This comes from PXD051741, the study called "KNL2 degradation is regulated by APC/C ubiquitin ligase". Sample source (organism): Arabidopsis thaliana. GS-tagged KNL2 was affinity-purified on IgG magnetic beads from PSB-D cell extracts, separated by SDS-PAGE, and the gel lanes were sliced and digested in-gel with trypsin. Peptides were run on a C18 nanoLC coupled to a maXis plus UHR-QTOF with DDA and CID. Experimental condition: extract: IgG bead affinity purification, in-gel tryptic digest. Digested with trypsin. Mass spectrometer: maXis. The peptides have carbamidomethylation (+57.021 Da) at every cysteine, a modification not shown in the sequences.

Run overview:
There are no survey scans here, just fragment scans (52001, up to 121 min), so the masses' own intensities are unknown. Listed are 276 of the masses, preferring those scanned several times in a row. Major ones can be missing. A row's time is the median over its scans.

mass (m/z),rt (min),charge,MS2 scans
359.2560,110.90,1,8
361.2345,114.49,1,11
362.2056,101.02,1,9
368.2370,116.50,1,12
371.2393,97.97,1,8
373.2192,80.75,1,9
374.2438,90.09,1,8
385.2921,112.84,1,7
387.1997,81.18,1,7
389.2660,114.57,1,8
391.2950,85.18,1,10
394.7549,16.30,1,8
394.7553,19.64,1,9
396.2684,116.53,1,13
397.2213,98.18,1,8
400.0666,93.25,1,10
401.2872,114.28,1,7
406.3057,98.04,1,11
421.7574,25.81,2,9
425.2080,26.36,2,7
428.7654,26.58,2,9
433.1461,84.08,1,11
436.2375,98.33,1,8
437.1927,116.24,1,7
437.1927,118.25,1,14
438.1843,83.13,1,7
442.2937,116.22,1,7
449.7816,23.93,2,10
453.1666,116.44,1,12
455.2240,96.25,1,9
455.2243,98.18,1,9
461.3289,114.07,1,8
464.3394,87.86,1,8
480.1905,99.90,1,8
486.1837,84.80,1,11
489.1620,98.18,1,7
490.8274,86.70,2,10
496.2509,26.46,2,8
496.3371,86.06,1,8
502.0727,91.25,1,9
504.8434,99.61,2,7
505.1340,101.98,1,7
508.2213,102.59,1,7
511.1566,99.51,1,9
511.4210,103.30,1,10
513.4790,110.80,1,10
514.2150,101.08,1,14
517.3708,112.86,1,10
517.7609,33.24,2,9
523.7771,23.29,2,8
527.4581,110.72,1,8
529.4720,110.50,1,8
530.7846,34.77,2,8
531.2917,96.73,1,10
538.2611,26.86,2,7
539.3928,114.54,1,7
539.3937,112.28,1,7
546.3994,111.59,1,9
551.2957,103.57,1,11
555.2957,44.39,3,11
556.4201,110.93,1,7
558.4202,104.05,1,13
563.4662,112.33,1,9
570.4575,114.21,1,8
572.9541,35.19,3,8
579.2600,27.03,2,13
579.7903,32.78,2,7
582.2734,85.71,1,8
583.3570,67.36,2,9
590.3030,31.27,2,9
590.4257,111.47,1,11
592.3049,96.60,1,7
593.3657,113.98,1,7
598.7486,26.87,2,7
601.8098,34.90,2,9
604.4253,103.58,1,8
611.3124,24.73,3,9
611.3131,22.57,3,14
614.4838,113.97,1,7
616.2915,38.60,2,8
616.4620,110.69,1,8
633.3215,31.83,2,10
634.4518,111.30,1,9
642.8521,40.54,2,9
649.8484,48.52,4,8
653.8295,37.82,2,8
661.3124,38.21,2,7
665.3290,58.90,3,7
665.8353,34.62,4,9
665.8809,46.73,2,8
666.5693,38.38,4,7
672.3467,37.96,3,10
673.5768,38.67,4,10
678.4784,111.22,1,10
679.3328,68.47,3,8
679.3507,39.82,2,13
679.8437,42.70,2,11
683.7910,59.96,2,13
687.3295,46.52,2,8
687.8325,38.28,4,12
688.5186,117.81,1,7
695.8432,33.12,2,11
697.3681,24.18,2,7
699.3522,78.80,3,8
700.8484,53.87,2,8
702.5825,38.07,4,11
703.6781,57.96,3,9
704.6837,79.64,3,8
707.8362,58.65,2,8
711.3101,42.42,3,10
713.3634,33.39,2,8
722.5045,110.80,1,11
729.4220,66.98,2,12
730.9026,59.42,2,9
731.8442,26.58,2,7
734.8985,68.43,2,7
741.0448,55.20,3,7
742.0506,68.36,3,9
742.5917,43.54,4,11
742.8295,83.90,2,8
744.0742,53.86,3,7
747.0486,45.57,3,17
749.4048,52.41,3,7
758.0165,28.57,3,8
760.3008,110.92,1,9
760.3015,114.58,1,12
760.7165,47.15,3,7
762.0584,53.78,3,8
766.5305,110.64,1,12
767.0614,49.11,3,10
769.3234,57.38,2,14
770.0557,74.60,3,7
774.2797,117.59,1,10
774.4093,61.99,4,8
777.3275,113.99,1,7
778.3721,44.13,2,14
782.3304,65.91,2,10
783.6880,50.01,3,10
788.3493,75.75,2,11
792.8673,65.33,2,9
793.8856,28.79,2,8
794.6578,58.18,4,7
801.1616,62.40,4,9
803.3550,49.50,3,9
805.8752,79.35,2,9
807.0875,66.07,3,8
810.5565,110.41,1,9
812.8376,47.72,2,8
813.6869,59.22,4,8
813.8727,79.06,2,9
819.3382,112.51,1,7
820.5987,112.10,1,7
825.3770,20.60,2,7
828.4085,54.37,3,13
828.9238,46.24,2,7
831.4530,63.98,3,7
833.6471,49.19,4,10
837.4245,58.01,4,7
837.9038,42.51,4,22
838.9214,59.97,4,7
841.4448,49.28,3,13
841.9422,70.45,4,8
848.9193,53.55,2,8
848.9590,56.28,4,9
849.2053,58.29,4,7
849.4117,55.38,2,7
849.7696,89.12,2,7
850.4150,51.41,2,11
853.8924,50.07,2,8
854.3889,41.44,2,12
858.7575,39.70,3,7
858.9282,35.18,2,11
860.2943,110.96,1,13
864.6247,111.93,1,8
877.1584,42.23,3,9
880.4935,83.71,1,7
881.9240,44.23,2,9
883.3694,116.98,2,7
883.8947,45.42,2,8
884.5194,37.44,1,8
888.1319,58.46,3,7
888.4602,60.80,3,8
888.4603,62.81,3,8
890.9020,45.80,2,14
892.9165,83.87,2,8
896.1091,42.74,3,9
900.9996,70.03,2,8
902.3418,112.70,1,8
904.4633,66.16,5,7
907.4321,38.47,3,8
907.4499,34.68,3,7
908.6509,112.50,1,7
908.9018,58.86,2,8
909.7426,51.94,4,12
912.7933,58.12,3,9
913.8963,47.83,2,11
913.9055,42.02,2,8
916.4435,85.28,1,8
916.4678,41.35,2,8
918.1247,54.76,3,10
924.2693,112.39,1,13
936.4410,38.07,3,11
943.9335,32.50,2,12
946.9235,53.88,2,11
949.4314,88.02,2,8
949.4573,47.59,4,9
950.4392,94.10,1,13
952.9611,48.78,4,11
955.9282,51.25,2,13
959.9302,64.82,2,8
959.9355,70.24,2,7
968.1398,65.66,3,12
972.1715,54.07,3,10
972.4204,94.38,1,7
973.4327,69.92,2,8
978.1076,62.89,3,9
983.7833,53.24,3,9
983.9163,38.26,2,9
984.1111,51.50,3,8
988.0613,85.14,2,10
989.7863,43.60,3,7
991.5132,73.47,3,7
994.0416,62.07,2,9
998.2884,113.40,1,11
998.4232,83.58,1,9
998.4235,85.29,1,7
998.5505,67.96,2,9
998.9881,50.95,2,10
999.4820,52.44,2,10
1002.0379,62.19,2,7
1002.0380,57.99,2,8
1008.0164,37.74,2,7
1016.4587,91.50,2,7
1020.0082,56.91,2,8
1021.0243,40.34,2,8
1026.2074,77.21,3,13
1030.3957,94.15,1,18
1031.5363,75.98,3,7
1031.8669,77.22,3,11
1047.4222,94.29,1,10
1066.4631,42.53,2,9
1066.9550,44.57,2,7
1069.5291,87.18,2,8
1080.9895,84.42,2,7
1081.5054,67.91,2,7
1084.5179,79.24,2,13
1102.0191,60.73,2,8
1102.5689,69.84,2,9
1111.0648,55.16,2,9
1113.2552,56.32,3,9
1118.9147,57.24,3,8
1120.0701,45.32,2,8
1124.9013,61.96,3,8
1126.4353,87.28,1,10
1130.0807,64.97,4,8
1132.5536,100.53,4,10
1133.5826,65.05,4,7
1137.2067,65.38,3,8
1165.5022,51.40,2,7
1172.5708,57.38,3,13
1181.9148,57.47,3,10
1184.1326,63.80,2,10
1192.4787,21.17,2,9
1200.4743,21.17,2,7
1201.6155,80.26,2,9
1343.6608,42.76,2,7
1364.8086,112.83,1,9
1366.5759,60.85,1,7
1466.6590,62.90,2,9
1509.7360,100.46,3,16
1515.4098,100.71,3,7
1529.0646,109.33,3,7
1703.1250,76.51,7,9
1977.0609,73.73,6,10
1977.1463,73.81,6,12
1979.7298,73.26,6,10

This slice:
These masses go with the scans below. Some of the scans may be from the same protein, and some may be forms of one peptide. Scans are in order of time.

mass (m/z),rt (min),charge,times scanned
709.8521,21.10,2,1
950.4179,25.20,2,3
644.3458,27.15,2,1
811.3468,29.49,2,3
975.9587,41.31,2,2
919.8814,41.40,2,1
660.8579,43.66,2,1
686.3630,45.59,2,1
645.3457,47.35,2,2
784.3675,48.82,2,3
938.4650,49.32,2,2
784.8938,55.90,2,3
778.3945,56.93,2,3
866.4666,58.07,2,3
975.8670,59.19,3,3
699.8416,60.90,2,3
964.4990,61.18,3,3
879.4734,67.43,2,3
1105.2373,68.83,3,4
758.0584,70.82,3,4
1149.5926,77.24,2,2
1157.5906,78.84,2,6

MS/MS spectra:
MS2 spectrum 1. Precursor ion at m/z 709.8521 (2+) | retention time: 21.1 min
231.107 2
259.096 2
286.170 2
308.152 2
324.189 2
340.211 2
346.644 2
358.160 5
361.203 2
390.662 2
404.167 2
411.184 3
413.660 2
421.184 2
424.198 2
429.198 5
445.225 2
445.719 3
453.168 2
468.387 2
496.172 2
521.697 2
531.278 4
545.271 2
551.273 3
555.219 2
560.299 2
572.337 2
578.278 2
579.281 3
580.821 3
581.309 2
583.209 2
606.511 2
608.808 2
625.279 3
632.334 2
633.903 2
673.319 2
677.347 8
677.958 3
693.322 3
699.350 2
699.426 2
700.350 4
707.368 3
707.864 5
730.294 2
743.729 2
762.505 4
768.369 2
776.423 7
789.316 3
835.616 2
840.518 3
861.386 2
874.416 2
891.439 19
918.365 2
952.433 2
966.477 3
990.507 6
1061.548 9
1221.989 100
Peptide matches:
  EEVAVDVVHEHR, confident, 99%
From: Uncharacterized protein (AN1_LOCUS24596, A0A5S9YAR6)
Fragment annotation: y7 (891.44), y9 (1061.55), y5 (677.35), y6 (776.42), y8 (990.51), b3 (358.16), b4 (429.20), y9^2+ (531.28), b4-H2O (411.18), y10^2+ (580.82), b6-H2O (625.28), y3-NH3 (424.20), b2 (259.10), y4 (578.28), int. HEH (404.17), b10-H2O^2+ (545.27), y7-NH3 (874.42)

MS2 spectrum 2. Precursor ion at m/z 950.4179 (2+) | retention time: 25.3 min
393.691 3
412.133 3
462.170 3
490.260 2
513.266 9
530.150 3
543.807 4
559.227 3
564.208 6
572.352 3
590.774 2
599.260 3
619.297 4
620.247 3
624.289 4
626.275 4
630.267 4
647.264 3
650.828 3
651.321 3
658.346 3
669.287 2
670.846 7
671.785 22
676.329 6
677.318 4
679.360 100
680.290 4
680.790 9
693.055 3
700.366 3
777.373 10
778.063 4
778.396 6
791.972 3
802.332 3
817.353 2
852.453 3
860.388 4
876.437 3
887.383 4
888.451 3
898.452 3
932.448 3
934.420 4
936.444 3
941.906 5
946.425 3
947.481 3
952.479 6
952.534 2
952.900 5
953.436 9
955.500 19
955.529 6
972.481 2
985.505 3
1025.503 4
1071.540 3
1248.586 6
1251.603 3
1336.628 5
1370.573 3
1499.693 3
Peptide matches:
  GDNNYSSTNAVTGESVER, probable, 90%
From: 2-isopropylmalate synthase 2, chloroplastic (IPMS2, Q9C550)
Fragment annotation: y7 (777.37), y6 (676.33), b5 (564.21), y13 (1336.63), p-NH3^2+ (941.91), y5 (619.30), y8 (876.44), y14 (1499.69), y9 (947.48), y4 (490.26)

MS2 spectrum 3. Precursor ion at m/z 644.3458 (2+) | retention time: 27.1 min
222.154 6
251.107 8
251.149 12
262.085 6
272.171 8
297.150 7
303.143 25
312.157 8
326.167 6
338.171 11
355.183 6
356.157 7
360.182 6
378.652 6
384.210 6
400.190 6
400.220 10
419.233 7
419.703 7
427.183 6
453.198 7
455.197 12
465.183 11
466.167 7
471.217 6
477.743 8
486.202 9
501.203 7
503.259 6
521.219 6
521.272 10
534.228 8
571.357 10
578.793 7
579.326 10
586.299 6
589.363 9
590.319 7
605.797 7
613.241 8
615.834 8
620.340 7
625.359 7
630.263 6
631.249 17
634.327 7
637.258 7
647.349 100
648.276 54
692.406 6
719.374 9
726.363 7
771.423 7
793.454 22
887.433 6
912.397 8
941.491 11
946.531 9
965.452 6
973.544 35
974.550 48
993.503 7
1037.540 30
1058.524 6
Peptide matches:
  IHPM[Oxidation]TIIAGYR, probable, 90%
From: T-complex protein 1 subunit beta (CCT2, Q940P8)
Fragment annotation: y9-CH4SO (973.54), y9 (1037.54), y7 (793.45), b2 (251.15), y5 (579.33), y10-H2O^2+ (578.79), b6^2+ (355.18), y6 (692.41)

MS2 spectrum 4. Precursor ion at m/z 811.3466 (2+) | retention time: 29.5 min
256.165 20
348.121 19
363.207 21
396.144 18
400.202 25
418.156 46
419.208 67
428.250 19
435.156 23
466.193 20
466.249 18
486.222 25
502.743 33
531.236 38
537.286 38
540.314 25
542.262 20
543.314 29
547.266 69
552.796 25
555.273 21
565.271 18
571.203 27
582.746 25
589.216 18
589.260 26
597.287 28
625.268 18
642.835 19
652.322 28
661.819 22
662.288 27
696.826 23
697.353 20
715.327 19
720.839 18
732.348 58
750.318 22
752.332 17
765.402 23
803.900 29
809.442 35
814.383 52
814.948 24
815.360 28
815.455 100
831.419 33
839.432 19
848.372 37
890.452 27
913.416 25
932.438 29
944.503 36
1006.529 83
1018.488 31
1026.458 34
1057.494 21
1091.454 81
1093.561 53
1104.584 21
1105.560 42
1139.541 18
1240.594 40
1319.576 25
Peptide matches:
  SSQDINEWDQPM[Oxidation]R, confident, 99%
From: Uncharacterized protein (AN1_LOCUS24596, A0A5S9YAR6)
Fragment annotation: y8 (1091.45), y4 (547.27), y3 (419.21), b4 (418.16), b5 (531.24), y6 (848.37), y5 (662.29), y7-CH4SO (913.42), y10 (1319.58)

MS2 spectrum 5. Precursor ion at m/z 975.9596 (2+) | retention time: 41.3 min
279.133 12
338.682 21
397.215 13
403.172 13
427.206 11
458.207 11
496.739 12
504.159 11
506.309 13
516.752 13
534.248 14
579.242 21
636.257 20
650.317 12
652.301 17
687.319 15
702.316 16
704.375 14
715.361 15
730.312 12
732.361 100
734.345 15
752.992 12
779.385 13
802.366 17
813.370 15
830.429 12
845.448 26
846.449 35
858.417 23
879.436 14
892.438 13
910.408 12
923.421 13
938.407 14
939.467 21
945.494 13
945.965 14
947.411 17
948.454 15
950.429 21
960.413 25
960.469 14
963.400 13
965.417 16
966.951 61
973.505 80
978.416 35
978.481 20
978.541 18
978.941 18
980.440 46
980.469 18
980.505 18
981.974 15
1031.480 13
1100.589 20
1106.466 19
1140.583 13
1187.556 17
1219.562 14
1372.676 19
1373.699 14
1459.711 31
Peptide matches:
  GEASFSGNDLQISQNDLR, probable, 90%
From: hypothetical protein (AT9943_LOCUS5114, A0A7G2E5D7)
Fragment annotation: y6 (732.36), y8 (973.51), p-H2O^2+ (966.95), b10 (978.42), y13 (1459.71), y7 (845.45), b10-H2O (960.41), b6 (579.24), b7 (636.26), y12 (1372.68), b11 (1106.47), b12 (1219.56)

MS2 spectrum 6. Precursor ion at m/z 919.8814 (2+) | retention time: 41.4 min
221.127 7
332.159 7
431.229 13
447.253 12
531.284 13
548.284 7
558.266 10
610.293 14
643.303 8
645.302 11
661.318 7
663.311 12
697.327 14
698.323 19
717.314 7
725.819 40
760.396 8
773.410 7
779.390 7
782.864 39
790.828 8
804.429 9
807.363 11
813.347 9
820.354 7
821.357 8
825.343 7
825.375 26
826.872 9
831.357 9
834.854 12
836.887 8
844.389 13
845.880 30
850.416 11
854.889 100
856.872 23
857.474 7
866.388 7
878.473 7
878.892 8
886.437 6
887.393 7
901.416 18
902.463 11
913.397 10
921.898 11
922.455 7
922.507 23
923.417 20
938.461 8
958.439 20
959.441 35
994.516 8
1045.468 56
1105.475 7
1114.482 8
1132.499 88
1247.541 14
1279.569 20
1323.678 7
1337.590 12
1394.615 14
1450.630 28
Peptide matches:
  EADFEDDDEEIDQIR, probable, 90%
From: Probable GTP-binding protein OBGM, mitochondrial (ATOBGM, F4HSD4)
Fragment annotation: y9 (1132.50), y10 (1247.54), y4 (531.28), y7 (902.46), y9-H2O (1114.48), y6 (773.41)

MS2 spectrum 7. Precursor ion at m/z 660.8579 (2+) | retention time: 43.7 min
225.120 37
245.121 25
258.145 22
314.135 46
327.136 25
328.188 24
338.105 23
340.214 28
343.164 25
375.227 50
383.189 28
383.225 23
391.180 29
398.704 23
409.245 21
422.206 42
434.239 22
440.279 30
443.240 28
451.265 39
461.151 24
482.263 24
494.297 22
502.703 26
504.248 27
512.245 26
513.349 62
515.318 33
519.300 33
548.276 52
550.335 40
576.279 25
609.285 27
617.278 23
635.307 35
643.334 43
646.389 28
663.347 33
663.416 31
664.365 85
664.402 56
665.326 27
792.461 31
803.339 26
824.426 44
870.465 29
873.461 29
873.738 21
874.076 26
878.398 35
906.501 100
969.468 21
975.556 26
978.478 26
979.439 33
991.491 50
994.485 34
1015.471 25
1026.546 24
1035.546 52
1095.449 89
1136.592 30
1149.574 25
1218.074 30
Peptide matches:
  ALTENELVYLR, confident, 98%
From: CDPK-related kinase 3 (CRK3, Q9ZUZ2)
Fragment annotation: y7 (906.50), y8 (1035.55), y4 (550.34), y3 (451.27), y5 (663.42), y6 (792.46), y9 (1136.59), b8 (870.47), y5-NH3 (646.39), y3-NH3 (434.24)

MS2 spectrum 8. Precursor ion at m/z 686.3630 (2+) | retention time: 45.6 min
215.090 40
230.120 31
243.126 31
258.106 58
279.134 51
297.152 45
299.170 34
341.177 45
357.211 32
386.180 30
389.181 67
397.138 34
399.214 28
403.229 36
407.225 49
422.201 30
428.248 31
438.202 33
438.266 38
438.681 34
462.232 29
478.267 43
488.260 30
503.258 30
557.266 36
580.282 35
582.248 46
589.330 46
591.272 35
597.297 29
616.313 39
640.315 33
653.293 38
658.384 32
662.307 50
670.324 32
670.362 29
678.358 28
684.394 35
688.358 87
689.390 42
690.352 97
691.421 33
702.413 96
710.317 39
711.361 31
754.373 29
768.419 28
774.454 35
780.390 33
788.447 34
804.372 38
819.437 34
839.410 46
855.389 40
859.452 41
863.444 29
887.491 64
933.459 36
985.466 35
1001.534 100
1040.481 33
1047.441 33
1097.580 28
Peptide matches:
  AGEINNALSVLDR, confident, 99%
From: Pentatricopeptide repeat-containing protein At1g09900 (At1g09900, Q3EDF8)
Fragment annotation: y9 (1001.53), y6 (702.41), y8 (887.49), b3 (258.11), y5 (589.33), b6-NH3 (582.25), b7-NH3 (653.29), y3 (403.23), int. NAL (299.17)

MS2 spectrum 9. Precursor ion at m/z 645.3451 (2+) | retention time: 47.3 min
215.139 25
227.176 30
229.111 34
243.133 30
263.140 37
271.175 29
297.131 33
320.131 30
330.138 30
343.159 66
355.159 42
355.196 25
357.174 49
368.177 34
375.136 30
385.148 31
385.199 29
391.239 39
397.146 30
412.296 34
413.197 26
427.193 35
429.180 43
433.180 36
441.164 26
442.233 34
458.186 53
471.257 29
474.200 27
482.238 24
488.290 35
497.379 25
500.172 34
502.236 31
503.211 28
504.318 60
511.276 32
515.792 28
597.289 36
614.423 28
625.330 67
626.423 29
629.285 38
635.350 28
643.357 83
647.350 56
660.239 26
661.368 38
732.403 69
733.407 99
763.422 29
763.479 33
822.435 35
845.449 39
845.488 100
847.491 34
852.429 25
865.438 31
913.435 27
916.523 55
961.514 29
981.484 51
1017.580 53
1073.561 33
Peptide matches:
  SGQTALAMELLR, probable, 90%
From: Pentatricopeptide repeat-containing protein At1g12300, mitochondrial (At1g12300, Q0WKV3) (or a close relative)
Fragment annotation: y7 (845.49), y5-H2O (643.36), y6 (732.40), y8 (916.52), y9 (1017.58), y5 (661.37), b5-H2O (427.19), y2-NH3 (271.18)

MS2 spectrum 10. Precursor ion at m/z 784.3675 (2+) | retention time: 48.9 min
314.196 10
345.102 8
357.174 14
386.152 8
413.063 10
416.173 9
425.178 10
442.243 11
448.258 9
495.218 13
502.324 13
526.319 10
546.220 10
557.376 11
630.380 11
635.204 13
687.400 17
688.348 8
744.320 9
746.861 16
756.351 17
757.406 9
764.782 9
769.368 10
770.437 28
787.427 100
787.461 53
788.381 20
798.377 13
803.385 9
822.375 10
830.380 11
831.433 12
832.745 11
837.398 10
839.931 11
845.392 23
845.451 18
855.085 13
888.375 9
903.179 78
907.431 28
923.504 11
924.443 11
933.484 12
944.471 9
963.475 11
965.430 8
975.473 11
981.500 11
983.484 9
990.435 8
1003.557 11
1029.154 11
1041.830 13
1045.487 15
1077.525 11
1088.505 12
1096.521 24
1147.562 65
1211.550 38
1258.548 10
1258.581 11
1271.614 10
Peptide matches:
  DLQDDFM[Oxidation]GGAEIIK, probable, 90%
From: Elongation factor 2 (LOS1, Q9ASR1)
Fragment annotation: y11-CH4SO (1147.56), y11 (1211.55), y8-CH4SO (770.44), y10 (1096.52), y7 (687.40), b3 (357.17), y4 (502.32), y9-H2O (963.48), y9 (981.50), y6 (630.38)

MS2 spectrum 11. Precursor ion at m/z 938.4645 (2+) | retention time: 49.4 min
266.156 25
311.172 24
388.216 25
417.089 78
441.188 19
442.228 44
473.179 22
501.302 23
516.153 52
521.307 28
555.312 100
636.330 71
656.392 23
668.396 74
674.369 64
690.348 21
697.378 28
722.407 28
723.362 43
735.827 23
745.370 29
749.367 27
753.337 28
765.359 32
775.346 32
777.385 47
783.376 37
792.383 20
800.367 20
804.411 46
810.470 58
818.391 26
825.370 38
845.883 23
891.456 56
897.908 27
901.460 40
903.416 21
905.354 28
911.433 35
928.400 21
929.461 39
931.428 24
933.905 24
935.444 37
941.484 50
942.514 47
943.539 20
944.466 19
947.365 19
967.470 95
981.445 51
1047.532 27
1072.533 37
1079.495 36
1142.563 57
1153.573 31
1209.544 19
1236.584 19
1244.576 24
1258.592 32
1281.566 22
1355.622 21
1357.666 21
Peptide matches:
  [Delta:H(2)C(2)]-LGNPLDSSVYGGEEVVSK, possible, 40%
From: hypothetical protein (AT9943_LOCUS5114, A0A7G2E5D7), if the peptide is right
Fragment annotation: y9 (967.47), b6 (636.33), b9-H2O (891.46), y8 (804.41), b7 (723.36), p-H2O^2+ (929.46), b10 (1072.53), y15^2+ (783.38), y11 (1153.57), b5 (521.31), b3 (311.17), y13 (1355.62), b8-H2O (792.38)

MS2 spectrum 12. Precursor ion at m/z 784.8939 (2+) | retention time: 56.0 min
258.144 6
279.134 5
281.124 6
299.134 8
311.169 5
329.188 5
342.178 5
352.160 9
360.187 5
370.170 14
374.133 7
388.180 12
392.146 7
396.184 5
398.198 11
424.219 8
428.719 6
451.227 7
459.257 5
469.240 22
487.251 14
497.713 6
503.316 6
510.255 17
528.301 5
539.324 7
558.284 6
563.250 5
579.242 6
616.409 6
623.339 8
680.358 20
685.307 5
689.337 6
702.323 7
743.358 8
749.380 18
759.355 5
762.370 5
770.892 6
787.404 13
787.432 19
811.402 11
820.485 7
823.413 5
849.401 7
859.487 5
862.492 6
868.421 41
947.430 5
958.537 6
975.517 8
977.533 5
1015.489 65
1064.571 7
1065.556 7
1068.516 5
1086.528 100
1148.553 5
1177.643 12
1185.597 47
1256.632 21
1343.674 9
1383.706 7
Peptide matches:
  [Acetyl]-DSFLDEGFILDKK, unlikely, 30%
From: T-complex protein 1 subunit beta (CCT2, Q940P8), if the peptide is right
Fragment annotation: y10 (1177.64), b3-H2O (374.13), y7 (820.49), b3 (392.15), y9 (1064.57), y4 (503.32), y5 (616.41)

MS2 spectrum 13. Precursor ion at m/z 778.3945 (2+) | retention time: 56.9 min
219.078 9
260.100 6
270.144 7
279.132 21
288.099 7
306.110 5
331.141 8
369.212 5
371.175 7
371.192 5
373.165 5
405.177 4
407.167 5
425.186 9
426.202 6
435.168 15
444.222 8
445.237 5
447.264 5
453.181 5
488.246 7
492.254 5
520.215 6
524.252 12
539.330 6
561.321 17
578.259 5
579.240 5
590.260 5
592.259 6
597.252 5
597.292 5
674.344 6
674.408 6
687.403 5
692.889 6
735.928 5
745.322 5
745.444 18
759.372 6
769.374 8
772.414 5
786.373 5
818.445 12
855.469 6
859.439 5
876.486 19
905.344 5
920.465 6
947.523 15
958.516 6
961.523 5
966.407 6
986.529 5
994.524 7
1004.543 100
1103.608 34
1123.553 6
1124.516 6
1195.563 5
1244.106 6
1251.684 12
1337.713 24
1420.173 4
Peptide matches:
  M[Oxidation]ASFVGAMAISDLVK, confident, 99%
From: T-complex protein 1 subunit beta (CCT2, Q940P8)
Fragment annotation: y10 (1004.54), y11 (1103.61), y13 (1337.71), y8 (876.49), y7 (745.44), y5 (561.32), b4-H2O (435.17), y9 (947.52), b2 (219.08), a4 (425.19), int. GAMA (331.14), b5-CH4SO (488.25), b3-H2O (288.10), y6 (674.41), b4 (453.18), b3 (306.11), y10-H2O (986.53)

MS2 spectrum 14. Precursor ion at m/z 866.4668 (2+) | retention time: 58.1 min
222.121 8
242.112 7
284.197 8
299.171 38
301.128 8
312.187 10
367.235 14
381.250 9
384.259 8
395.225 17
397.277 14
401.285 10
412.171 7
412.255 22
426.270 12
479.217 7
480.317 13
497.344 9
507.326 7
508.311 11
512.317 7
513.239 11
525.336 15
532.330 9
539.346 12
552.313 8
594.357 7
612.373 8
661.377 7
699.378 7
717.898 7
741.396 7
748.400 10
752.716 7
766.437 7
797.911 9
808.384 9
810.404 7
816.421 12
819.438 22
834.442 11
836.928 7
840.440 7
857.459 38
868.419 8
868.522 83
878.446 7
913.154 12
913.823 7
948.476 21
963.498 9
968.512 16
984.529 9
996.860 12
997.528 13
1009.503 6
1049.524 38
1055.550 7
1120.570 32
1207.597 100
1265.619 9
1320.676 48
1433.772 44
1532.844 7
Peptide matches:
  QAVLLSATEASEMILR, confident, 99%
From: T-complex protein 1 subunit beta (CCT2, Q940P8)
Fragment annotation: y11 (1207.60), y12 (1320.68), y13 (1433.77), b3 (299.17), y9 (1049.52), p-H2O^2+ (857.46), y10 (1120.57), b4 (412.26), y7 (819.44), y8 (948.48), b4-NH3 (395.23), b5 (525.34), b5-NH3 (508.31), y3 (401.29), y6 (748.40), a5 (497.34), y4 (532.33), b10 (984.53), b6 (612.37), y3-NH3 (384.26), int. AVL (284.20), b5-H2O (507.33), y14 (1532.84), b6-H2O (594.36), b8-H2O (766.44), y5 (661.38)

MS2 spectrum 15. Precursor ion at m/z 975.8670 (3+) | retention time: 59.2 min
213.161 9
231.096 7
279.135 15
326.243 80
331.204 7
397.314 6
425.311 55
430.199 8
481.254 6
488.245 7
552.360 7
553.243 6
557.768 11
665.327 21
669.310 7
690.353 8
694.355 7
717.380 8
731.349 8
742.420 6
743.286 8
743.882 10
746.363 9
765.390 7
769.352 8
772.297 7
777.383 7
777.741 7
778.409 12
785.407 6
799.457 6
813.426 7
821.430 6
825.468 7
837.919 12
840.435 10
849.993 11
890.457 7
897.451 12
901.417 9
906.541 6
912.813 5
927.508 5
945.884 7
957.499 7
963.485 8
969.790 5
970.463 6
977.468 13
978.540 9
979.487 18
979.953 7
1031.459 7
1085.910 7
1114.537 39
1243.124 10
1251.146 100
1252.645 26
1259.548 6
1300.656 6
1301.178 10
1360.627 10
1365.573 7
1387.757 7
Peptide matches:
  VLLVPIGTVIHLQEGEIPSQVENESPK, possible, 60%
From: Probable GTP-binding protein OBGM, mitochondrial (ATOBGM, F4HSD4), if the peptide is right
Fragment annotation: y23^2+ (1251.15), b3 (326.24), b4 (425.31), y10 (1114.54), y5-NH3^2+ (279.14), y10^2+ (557.77), b16^2+ (849.99), b2 (213.16), y3 (331.20), a4 (397.31), b17^2+ (906.54), y24^2+ (1300.66)

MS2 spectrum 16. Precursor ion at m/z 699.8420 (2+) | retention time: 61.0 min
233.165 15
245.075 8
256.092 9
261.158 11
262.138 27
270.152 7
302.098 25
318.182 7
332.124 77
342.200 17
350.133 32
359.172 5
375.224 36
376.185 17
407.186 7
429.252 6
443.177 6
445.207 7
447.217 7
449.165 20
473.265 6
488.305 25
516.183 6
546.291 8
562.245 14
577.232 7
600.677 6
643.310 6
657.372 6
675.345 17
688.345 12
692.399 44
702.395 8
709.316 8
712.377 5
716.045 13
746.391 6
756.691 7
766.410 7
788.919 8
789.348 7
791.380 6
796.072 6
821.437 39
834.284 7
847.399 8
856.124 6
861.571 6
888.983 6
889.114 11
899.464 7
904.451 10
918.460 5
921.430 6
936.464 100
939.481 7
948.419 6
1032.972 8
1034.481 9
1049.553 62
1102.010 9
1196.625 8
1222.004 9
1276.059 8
Peptide matches:
  DSFLDEGFILDK, confident, 99%
From: T-complex protein 1 subunit beta (CCT2, Q940P8)
Fragment annotation: y8 (936.46), b3-H2O (332.12), y9 (1049.55), y6 (692.40), y7 (821.44), y3 (375.22), b3 (350.13), y2 (262.14), y4 (488.31), int. DEG (302.10), int. DEGF (449.17), int. FLD (376.19), int. ILD (342.20), int. FL-CO (233.17), int. FL (261.16), int. DE (245.08), y10 (1196.63), b4-H2O (445.21), int. GFI (318.18), y8-H2O (918.46)

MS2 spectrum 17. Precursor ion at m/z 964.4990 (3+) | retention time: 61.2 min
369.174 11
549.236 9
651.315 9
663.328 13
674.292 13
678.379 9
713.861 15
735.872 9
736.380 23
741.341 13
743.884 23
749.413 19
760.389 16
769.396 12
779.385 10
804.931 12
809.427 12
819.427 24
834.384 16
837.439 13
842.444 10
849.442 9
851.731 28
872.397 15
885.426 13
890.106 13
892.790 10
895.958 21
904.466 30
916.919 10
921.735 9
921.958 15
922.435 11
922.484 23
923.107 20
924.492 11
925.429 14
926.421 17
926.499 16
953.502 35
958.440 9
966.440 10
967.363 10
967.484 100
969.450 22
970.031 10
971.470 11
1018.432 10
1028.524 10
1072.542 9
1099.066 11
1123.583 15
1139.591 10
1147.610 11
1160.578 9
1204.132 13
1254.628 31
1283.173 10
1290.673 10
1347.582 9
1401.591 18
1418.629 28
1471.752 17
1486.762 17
Peptide matches:
  LHLTNPTFAQTNSLVSTVMSASTTTLR, probable, 90%
From: Tubulin gamma-2 chain (TUBG2, P38558) (or a close relative)
Fragment annotation: y9 (967.48), y12 (1254.63), b17-H2O^2+ (904.47), b15^2+ (819.43), y7 (749.41), b7-NH3 (760.39), b10 (1123.58), b8 (924.49), b19^2+ (1028.52), y6 (678.38)

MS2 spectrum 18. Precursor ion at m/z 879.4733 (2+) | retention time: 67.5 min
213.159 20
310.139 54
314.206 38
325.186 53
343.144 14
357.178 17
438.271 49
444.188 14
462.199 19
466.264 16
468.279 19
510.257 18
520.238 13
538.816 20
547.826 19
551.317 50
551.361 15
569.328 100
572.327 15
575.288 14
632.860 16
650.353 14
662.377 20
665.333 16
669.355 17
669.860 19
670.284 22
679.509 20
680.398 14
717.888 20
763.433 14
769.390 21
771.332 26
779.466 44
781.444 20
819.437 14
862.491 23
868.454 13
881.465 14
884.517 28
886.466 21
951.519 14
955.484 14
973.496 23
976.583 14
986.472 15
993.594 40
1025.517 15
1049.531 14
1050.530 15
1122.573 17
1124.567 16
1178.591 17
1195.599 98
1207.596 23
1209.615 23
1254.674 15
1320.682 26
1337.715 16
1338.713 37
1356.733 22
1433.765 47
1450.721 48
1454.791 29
Peptide matches:
  [Delta:H(2)C(2)]-QAVLLSATEASEMILR, possible, 40%
From: T-complex protein 1 subunit beta (CCT2, Q940P8), if the peptide is right
Fragment annotation: b3 (325.19), b4 (438.27), y13 (1433.77), y12 (1320.68), y11 (1207.60), b5 (551.36), y9 iso1 (1050.53), y9 (1049.53), y7 (819.44)

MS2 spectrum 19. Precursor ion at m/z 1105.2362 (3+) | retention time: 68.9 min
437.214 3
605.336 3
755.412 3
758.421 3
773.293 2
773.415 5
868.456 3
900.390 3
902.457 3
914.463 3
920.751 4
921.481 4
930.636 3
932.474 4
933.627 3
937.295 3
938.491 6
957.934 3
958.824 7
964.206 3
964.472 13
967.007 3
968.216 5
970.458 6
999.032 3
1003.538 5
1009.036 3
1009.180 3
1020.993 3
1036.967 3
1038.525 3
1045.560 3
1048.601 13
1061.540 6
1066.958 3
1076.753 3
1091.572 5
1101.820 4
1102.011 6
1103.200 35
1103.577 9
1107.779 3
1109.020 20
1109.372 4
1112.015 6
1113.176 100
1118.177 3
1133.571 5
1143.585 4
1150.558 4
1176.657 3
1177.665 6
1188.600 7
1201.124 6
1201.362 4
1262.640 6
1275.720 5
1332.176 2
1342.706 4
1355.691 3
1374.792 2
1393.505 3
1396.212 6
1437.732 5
Peptide matches:
  LVQTYSVFPNQMETSDVVVQPYNSLLTLK, possible, 60%
From: Tubulin gamma-2 chain (TUBG2, P38558) (or a close relative), if the peptide is right
Fragment annotation: y9 (1048.60), y21^2+ (1188.60), b8 (938.49), y11 (1275.72), b7-H2O (773.42), b8-NH3 (921.48), y10 (1176.66), b5 (605.34), y12 (1374.79)

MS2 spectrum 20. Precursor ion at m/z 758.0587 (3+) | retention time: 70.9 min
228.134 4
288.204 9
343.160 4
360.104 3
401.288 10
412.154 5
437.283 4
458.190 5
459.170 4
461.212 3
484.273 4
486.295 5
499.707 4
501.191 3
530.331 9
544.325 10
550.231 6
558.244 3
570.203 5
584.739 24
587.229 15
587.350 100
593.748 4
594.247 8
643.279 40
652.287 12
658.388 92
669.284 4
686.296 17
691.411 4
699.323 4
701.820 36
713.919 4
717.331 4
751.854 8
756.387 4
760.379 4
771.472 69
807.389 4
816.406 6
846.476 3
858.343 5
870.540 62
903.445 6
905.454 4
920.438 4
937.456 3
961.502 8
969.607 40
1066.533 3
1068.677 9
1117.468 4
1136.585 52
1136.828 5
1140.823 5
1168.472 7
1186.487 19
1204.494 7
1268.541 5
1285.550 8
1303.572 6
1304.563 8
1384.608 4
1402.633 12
Peptide matches:
  VQDDEVGDGTTSVVVLAGELLR, confident, 99%
From: T-complex protein 1 subunit beta (CCT2, Q940P8)
Fragment annotation: y5 (587.35), y6 (658.39), y7 (771.47), y8 (870.54), p^2+ (1136.59), y9 (969.61), b12-H2O (1186.49), b6 (686.30), b5 (587.23), b14 (1402.63), y3 (401.29), y4 (530.33), y10 (1068.68), y2 (288.20), b13-H2O (1285.55), b12 (1204.49), b13 (1303.57), b5-NH3 (570.20), b4 (458.19), b8 (858.34), int. DDEV (459.17), b11 (1117.47), b14-H2O (1384.61), b2 (228.13), b6-NH3 (669.28), b3 (343.16), int. DDE (360.10)

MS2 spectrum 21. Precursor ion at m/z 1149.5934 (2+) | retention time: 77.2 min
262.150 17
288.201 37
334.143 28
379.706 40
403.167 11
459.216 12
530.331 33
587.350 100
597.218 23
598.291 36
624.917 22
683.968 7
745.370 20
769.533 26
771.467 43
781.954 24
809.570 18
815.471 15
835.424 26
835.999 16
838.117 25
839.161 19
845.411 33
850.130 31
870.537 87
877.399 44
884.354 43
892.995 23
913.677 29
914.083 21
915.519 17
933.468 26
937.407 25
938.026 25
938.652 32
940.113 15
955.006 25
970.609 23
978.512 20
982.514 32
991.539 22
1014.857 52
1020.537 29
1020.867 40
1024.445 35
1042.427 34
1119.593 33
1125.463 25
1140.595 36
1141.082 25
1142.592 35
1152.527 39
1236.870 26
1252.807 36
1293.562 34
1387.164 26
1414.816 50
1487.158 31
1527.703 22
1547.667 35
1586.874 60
Peptide matches:
  [Delta:H(2)C(2)]-VQDDEVGDGTTSVVVLAGELLR, unlikely, 35%
From: T-complex protein 1 subunit beta (CCT2, Q940P8), if the peptide is right
Fragment annotation: y5 (587.35), y8 (870.54), y16 (1586.87), y14 (1414.82), y7 (771.47), b8 (884.35), y2 (288.20), p-H2O^2+ (1140.60), b10 (1042.43), y4 (530.33), b11-H2O (1125.46), p-NH3^2+ (1141.08), b15 (1527.70)

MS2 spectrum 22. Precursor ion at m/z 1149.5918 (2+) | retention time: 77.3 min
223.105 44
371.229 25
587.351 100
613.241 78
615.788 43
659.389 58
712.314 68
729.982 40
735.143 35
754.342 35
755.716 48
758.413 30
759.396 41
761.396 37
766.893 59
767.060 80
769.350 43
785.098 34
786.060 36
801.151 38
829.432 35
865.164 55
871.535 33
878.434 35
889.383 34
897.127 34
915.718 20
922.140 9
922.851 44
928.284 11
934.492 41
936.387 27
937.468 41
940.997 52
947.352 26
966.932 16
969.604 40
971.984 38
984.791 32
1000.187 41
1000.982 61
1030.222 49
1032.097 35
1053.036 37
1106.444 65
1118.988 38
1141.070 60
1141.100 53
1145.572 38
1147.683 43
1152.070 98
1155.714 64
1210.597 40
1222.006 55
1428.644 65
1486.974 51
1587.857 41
Peptide matches:
  [Delta:H(2)C(2)]-VQDDEVGDGTTSVVVLAGELLR, possible, 40%
From: T-complex protein 1 subunit beta (CCT2, Q940P8), if the peptide is right
Fragment annotation: y5 (587.35), b5 (613.24), b6 (712.31), b14 (1428.64), y11 (1155.71), p-NH3^2+ (1141.07), b7 (769.35), y9 (969.60)

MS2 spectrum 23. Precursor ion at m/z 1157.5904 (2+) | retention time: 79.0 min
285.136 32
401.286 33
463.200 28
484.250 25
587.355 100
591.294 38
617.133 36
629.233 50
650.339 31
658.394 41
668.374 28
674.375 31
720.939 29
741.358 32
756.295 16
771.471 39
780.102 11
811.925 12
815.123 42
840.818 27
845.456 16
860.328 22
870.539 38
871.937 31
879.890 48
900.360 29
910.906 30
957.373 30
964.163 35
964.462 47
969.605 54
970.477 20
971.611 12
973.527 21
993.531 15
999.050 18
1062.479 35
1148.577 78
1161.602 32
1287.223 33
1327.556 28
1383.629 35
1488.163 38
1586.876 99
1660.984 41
Peptide matches:
  [Acetyl]-VQDDEVGDGTTSVVVLAGELLR, possible, 40%
From: T-complex protein 1 subunit beta (CCT2, Q940P8), if the peptide is right
Fragment annotation: y5 (587.36), y16 (1586.88), p-H2O^2+ (1148.58), y9 (969.61), b5 (629.23), y6 (658.39), y7 (771.47), y8 (870.54), y3 (401.29), b9 (957.37), b8 (900.36), b13-H2O (1327.56)

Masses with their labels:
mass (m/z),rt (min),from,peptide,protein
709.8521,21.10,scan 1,EEVAVDVVHEHR,Uncharacterized protein (A0A5S9YAR6)
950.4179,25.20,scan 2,GDNNYSSTNAVTGESVER,IPMS2
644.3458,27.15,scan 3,IHPM[Oxidation]TIIAGYR,CCT2
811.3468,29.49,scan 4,SSQDINEWDQPM[Oxidation]R,Uncharacterized protein (A0A5S9YAR6)
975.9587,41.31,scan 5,GEASFSGNDLQISQNDLR,hypothetical protein (A0A7G2E5D7)
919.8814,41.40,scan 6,EADFEDDDEEIDQIR,ATOBGM
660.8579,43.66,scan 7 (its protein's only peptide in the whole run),ALTENELVYLR,CRK3 (rests on one peptide)
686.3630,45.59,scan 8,AGEINNALSVLDR,At1g09900
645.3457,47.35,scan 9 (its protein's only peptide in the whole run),SGQTALAMELLR,At1g12300 (or a close relative) (rests on one peptide)
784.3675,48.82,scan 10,DLQDDFM[Oxidation]GGAEIIK,LOS1
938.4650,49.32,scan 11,[Delta:H(2)C(2)]-LGNPLDSSVYGGEEVVSK (only a guess),"hypothetical protein (A0A7G2E5D7), if the peptide is right"
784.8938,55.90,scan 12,[Acetyl]-DSFLDEGFILDKK (only a guess),"CCT2, if the peptide is right"
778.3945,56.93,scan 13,M[Oxidation]ASFVGAMAISDLVK,CCT2
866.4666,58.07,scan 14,QAVLLSATEASEMILR,CCT2
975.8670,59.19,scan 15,VLLVPIGTVIHLQEGEIPSQVENESPK (uncertain),"ATOBGM, if the peptide is right"
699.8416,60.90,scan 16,DSFLDEGFILDK,CCT2
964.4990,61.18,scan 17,LHLTNPTFAQTNSLVSTVMSASTTTLR,TUBG2 (or a close relative)
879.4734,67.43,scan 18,[Delta:H(2)C(2)]-QAVLLSATEASEMILR (only a guess),"CCT2, if the peptide is right"
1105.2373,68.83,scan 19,LVQTYSVFPNQMETSDVVVQPYNSLLTLK (uncertain),"TUBG2 (or a close relative), if the peptide is right"
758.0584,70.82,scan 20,VQDDEVGDGTTSVVVLAGELLR,CCT2
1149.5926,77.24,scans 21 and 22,[Delta:H(2)C(2)]-VQDDEVGDGTTSVVVLAGELLR (only a guess),"CCT2, if the peptide is right"
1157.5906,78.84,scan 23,[Acetyl]-VQDDEVGDGTTSVVVLAGELLR (only a guess),"CCT2, if the peptide is right"

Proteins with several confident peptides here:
- Scans 1 and 4: 2 peptides of Uncharacterized protein (AN1_LOCUS24596, A0A5S9YAR6). These scans cover residues 216-227 and 268-280 of its 455 residues.
- Scans 3, 13, 14, 16 and 20: 5 peptides of T-complex protein 1 subunit beta (CCT2, Q940P8). These scans cover residues 21-35, 85-106, 116-126, 206-217 and 496-511 of its 527 residues. Scans 12, 18, 21, 22 and 23 may belong here too.